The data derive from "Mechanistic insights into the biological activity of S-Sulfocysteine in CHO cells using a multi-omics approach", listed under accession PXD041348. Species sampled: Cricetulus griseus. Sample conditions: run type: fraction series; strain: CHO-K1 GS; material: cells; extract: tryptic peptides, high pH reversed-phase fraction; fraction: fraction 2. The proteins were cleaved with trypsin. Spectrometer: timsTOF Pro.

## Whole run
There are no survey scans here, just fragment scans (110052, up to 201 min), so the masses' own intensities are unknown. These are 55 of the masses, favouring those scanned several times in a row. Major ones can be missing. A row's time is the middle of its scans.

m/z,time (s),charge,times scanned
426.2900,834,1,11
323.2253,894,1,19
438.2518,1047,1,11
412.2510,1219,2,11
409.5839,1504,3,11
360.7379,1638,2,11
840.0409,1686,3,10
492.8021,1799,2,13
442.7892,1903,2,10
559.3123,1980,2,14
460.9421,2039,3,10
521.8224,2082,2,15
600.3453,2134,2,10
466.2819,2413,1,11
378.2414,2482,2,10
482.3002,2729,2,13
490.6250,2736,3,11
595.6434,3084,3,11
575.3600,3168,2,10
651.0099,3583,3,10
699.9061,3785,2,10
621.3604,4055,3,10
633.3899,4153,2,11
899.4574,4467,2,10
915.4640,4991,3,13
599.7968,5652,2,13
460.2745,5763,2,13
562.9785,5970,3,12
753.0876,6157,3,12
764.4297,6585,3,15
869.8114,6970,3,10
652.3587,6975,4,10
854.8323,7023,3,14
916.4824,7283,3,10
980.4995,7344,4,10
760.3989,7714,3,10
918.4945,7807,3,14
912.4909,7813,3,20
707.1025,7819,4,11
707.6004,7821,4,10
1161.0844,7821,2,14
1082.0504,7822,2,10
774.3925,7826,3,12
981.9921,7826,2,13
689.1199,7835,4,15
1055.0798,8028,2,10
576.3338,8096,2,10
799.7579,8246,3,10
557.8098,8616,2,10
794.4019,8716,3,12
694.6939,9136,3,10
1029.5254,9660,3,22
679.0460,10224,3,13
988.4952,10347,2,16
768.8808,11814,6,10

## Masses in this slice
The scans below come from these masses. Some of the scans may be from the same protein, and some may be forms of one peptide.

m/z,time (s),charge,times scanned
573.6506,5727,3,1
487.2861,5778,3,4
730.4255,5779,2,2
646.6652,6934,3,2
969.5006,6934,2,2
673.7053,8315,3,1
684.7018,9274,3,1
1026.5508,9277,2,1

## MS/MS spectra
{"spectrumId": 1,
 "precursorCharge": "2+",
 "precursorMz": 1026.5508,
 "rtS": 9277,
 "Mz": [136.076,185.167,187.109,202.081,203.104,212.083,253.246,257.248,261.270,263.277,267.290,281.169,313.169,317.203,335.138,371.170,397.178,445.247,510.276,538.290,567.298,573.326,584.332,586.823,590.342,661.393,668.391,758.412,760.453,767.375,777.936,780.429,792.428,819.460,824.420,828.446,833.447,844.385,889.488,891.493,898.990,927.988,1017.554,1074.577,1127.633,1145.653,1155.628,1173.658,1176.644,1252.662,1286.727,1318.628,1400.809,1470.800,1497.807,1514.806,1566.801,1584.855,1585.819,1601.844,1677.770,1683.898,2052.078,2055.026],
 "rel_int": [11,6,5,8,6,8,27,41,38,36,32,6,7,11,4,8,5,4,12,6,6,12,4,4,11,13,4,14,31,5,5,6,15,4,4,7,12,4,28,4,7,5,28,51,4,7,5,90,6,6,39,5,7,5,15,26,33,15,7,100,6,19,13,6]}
Peptide matches:
- (+304.21)-LGDAVEQGVINNSVLGY, probability 99%
From: Glycine--tRNA ligase (Gars1, A0A9J7JZ26)
Identified fragments:
1601.84	b13
1173.66	b9
1074.58	b8
1286.73	b10
760.45	b5
1017.55	b7
889.49	b6
1514.81	b12
1683.90	b14-17
1497.81	b12-17
661.39	b4
590.34	b3
136.08	immonium Y
202.08	NS internal
1145.65	a9
538.29	y5
1155.63	b9-18
187.11	SV internal

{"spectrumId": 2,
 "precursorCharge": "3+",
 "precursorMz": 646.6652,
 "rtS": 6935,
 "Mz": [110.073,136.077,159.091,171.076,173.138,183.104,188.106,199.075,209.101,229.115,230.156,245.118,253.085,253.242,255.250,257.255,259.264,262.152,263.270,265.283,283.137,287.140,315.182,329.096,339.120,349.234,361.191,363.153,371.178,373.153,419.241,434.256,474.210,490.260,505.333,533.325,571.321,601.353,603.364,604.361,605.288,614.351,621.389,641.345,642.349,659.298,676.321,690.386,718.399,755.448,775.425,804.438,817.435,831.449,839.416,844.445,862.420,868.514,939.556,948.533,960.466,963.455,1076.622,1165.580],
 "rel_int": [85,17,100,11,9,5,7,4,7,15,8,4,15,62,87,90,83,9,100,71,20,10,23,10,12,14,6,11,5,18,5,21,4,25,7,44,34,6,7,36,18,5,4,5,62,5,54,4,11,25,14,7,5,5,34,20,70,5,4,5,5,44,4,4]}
Peptide matches:
- (+304.21)-DLANGSITWADVESR, probability 99%
From: Glycine--tRNA ligase (Gars1, A0A9J7JZ26)
Identified fragments:
159.09	immonium W
862.42	y7
676.32	y6
963.46	y8
533.33	b2
604.36	b3
490.26	y4
844.45	b6-18
373.15	WAD internal
605.29	y5
775.43	b5
718.40	b4
262.15	y2
505.33	a2
659.30	y6-17

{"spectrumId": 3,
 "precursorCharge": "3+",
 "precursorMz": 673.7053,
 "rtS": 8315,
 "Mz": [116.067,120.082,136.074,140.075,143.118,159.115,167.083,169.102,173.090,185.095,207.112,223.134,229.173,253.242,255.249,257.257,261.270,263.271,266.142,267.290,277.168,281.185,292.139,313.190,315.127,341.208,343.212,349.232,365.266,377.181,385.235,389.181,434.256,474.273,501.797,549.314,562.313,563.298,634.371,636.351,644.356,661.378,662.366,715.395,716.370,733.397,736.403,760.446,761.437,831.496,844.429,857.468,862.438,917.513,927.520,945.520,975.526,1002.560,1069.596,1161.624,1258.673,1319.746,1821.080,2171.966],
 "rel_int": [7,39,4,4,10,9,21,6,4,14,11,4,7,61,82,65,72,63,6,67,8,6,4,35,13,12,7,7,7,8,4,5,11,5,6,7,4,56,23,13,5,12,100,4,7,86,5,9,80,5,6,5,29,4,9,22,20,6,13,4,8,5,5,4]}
Peptide matches:
- (+304.21)-EEVVPSVIEPSFGLGR, probability 99%
From: Glycine--tRNA ligase (Gars1, A0A9J7JZ26)
Identified fragments:
662.37	b3
733.40	y7
761.44	b4
563.30	b2
120.08	immonium F
862.44	y8
634.37	a3
945.52	b6
975.53	y9
636.35	y6
434.26	b1
1258.67	y12
716.37	y7-17
549.31	y5
844.43	y8-18
644.36	b3-18
389.18	PSFG internal
1161.62	y11

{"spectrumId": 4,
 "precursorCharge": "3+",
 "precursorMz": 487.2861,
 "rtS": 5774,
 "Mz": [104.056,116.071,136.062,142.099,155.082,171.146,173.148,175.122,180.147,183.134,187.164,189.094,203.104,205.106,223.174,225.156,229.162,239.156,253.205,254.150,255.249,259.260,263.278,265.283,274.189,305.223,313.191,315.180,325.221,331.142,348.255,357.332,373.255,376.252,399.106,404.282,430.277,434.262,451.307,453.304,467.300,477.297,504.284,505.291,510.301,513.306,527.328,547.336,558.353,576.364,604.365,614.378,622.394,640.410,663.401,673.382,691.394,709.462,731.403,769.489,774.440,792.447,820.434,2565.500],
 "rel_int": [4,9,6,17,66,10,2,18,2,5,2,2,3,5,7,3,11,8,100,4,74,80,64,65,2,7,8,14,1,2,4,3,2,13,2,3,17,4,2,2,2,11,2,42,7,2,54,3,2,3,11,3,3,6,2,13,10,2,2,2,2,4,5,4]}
Peptide matches:
- (+304.21)-AEVSELPGVVR, probability 99%
From: Glycine--tRNA ligase (Gars1, A0A9J7JZ26)
Identified fragments:
527.33	y5
505.29	b2
175.12	y1
430.28	y4
673.38	b4-18
376.25	b1
477.30	a2
604.37	b3
691.39	b4
510.30	y5-17
640.41	y6
820.43	b5
348.26	a1
254.15	PGV internal
792.45	a5
576.36	a3
274.19	y2
663.40	a4
373.26	y3

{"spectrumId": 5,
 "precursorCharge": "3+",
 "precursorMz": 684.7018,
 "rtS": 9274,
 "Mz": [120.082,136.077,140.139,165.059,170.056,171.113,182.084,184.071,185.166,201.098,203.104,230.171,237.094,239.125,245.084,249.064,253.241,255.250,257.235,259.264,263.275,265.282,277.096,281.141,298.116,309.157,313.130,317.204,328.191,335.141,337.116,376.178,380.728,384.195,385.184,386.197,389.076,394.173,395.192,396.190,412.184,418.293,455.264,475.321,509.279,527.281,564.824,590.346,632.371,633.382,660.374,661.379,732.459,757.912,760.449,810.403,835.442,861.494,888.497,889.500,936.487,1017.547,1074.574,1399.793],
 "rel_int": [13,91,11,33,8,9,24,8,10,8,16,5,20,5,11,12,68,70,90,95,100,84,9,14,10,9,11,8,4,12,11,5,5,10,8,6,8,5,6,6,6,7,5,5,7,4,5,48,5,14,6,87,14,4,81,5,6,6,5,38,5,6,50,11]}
Same neutral mass as scan 1, at another charge and at about the same time. Shared peaks include scan 1's b3, b4, b5, b6, b7 and b8.
Peptide matches:
- (+304.21)-LGDAVEQGVINNSVLGY, probability 99%
From: Glycine--tRNA ligase (Gars1, A0A9J7JZ26)
Identified fragments:
136.08	immonium Y
661.38	b4
760.45	b5
1074.57	b8
590.35	b3
889.50	b6
182.08	y1
732.46	a5
418.29	b1
861.49	a6
1017.55	b7
475.32	b2

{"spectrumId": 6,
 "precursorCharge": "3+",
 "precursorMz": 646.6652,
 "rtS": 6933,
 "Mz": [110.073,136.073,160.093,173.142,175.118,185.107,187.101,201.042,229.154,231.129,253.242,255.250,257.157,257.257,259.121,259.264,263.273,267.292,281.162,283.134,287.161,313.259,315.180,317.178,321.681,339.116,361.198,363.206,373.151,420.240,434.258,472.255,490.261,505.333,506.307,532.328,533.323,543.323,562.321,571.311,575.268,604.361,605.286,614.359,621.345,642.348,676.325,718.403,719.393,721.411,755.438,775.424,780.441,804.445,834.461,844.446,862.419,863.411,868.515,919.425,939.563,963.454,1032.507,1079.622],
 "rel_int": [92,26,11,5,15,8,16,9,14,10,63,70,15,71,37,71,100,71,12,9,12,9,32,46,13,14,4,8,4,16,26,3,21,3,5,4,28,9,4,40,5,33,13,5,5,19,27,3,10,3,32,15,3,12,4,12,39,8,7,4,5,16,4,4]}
Same precursor as scan 2 and at about the same time. Recurring here: scan 2's b2, b3, b4, b5, y4, y5, y6 and y8.
Peptide matches:
- (+304.21)-DLANGSITWADVESR, probability 99%
From: Glycine--tRNA ligase (Gars1, A0A9J7JZ26)
Identified fragments:
604.36	b3
533.32	b2
676.33	y6
490.26	y4
963.45	y8
420.24	b1
775.42	b5
175.12	y1
605.29	y5
844.45	b6-18
718.40	b4
505.33	a2
472.26	y4-18

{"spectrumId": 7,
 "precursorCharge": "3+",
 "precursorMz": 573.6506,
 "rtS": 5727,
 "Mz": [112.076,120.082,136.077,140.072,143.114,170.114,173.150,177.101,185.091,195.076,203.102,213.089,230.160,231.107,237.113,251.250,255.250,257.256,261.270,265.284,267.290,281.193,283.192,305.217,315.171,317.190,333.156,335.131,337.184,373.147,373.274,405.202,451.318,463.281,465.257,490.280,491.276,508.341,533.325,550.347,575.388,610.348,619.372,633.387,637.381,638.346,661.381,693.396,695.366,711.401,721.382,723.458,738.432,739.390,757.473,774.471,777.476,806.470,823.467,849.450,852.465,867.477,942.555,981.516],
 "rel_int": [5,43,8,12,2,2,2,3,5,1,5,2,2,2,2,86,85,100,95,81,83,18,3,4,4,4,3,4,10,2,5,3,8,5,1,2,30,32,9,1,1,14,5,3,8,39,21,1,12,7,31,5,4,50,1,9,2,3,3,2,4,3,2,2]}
Peptide matches:
- (+304.21)-GEFTIETEGK(+304.21), probability 99%
From: Glycine--tRNA ligase (Gars1, A0A9J7JZ26)
Identified fragments:
739.39	b4
120.08	immonium F
638.35	b3
508.34	y2
721.38	b4-18
491.28	b2
610.35	a3
637.38	y3
451.32	y1
711.40	a4
463.28	a2
619.37	y3-18
852.47	b5
738.43	y4
867.48	y5
981.52	b6
849.45	y5-18

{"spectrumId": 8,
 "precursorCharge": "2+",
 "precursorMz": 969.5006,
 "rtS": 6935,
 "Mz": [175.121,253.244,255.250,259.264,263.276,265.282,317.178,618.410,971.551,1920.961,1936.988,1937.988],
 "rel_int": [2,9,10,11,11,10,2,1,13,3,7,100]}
Peptide matches:
- (+304.21)-DLANGSITWADVESR, probability 60%
- anything else, probability 40%
From: Glycine--tRNA ligase (Gars1, A0A9J7JZ26), if the peptide is right
Identified fragments:
1937.99	precursor
175.12	y1

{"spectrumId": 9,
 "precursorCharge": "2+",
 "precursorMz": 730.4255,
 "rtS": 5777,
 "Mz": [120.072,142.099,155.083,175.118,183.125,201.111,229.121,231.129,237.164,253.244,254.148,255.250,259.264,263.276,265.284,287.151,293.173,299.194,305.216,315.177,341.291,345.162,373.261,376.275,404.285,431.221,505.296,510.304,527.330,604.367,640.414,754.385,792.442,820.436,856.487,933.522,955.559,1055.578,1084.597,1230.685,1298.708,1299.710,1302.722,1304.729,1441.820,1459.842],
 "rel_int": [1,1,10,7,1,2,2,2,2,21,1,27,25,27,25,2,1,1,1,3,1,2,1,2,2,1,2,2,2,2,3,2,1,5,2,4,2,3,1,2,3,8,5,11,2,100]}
Same neutral mass as scan 4, in a different charge state and at about the same time. Recurring here: scan 4's b2, b3, b5, y1, y3, y5 and y6.
Peptide matches:
- (+304.21)-AEVSELPGVVR, probability 90%
From: Glycine--tRNA ligase (Gars1, A0A9J7JZ26)
Identified fragments:
1459.84	precursor
175.12	y1
820.44	b5
933.52	b6
640.41	y6
955.56	y9
856.49	y8
510.30	y5-17
505.30	b2
527.33	y5
604.37	b3
305.22	intact tag
373.26	y3
1084.60	y10
792.44	a5

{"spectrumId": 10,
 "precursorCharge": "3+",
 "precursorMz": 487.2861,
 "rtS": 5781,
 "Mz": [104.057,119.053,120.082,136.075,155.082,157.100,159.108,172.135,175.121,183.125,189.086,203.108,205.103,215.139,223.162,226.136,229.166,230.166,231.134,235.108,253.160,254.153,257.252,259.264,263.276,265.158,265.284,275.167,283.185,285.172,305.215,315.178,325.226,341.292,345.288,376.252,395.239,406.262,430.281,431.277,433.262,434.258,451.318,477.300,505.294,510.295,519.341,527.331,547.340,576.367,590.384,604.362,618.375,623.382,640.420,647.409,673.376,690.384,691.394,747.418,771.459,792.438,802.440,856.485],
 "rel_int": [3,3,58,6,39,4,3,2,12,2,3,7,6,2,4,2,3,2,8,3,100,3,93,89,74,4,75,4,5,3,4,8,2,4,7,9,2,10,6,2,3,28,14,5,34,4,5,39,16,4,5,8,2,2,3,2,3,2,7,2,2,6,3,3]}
Same precursor as scan 4 and at about the same time. The peaks in common include scan 4's b1, b2, b3, b4, y1, y4, y5 and y6.
Peptide matches:
- (+304.21)-AEVSELPGVVR, probability 99%
From: Glycine--tRNA ligase (Gars1, A0A9J7JZ26)
Identified fragments:
527.33	y5
505.29	b2
175.12	y1
376.25	b1
604.36	b3
691.39	b4
430.28	y4
477.30	a2
305.22	intact tag
576.37	a3
640.42	y6
673.38	b4-18
856.49	y8
623.38	y6-17

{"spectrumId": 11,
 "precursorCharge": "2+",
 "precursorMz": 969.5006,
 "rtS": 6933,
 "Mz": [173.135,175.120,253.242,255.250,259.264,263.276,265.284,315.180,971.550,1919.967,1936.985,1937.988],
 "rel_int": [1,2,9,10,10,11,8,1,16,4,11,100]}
Peptide matches:
- (+304.21)-DLANGSITWADVESR, probability 60%
- anything else, probability 40%
From: Glycine--tRNA ligase (Gars1, A0A9J7JZ26), if the peptide is right
Identified fragments:
1937.99	precursor
175.12	y1

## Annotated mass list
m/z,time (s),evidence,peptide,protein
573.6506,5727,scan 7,(+304.21)-GEFTIETEGK(+304.21),Gars1
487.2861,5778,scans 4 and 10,(+304.21)-AEVSELPGVVR,Gars1
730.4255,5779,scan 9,(+304.21)-AEVSELPGVVR,Gars1
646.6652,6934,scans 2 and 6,(+304.21)-DLANGSITWADVESR,Gars1
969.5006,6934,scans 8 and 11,(+304.21)-DLANGSITWADVESR (uncertain),"Gars1, if the peptide is right"
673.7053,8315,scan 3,(+304.21)-EEVVPSVIEPSFGLGR,Gars1
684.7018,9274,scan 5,(+304.21)-LGDAVEQGVINNSVLGY,Gars1
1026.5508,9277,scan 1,(+304.21)-LGDAVEQGVINNSVLGY,Gars1

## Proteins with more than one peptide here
- Scans 1, 2, 3, 4, 5, 6, 7, 9 and 10: 5 peptides of Glycine--tRNA ligase (Gars1, A0A9J7JZ26). These scans cover residues 388-404, 534-543, 564-579 and 693-718 of its 735 residues. Scans 8 and 11 may belong here too.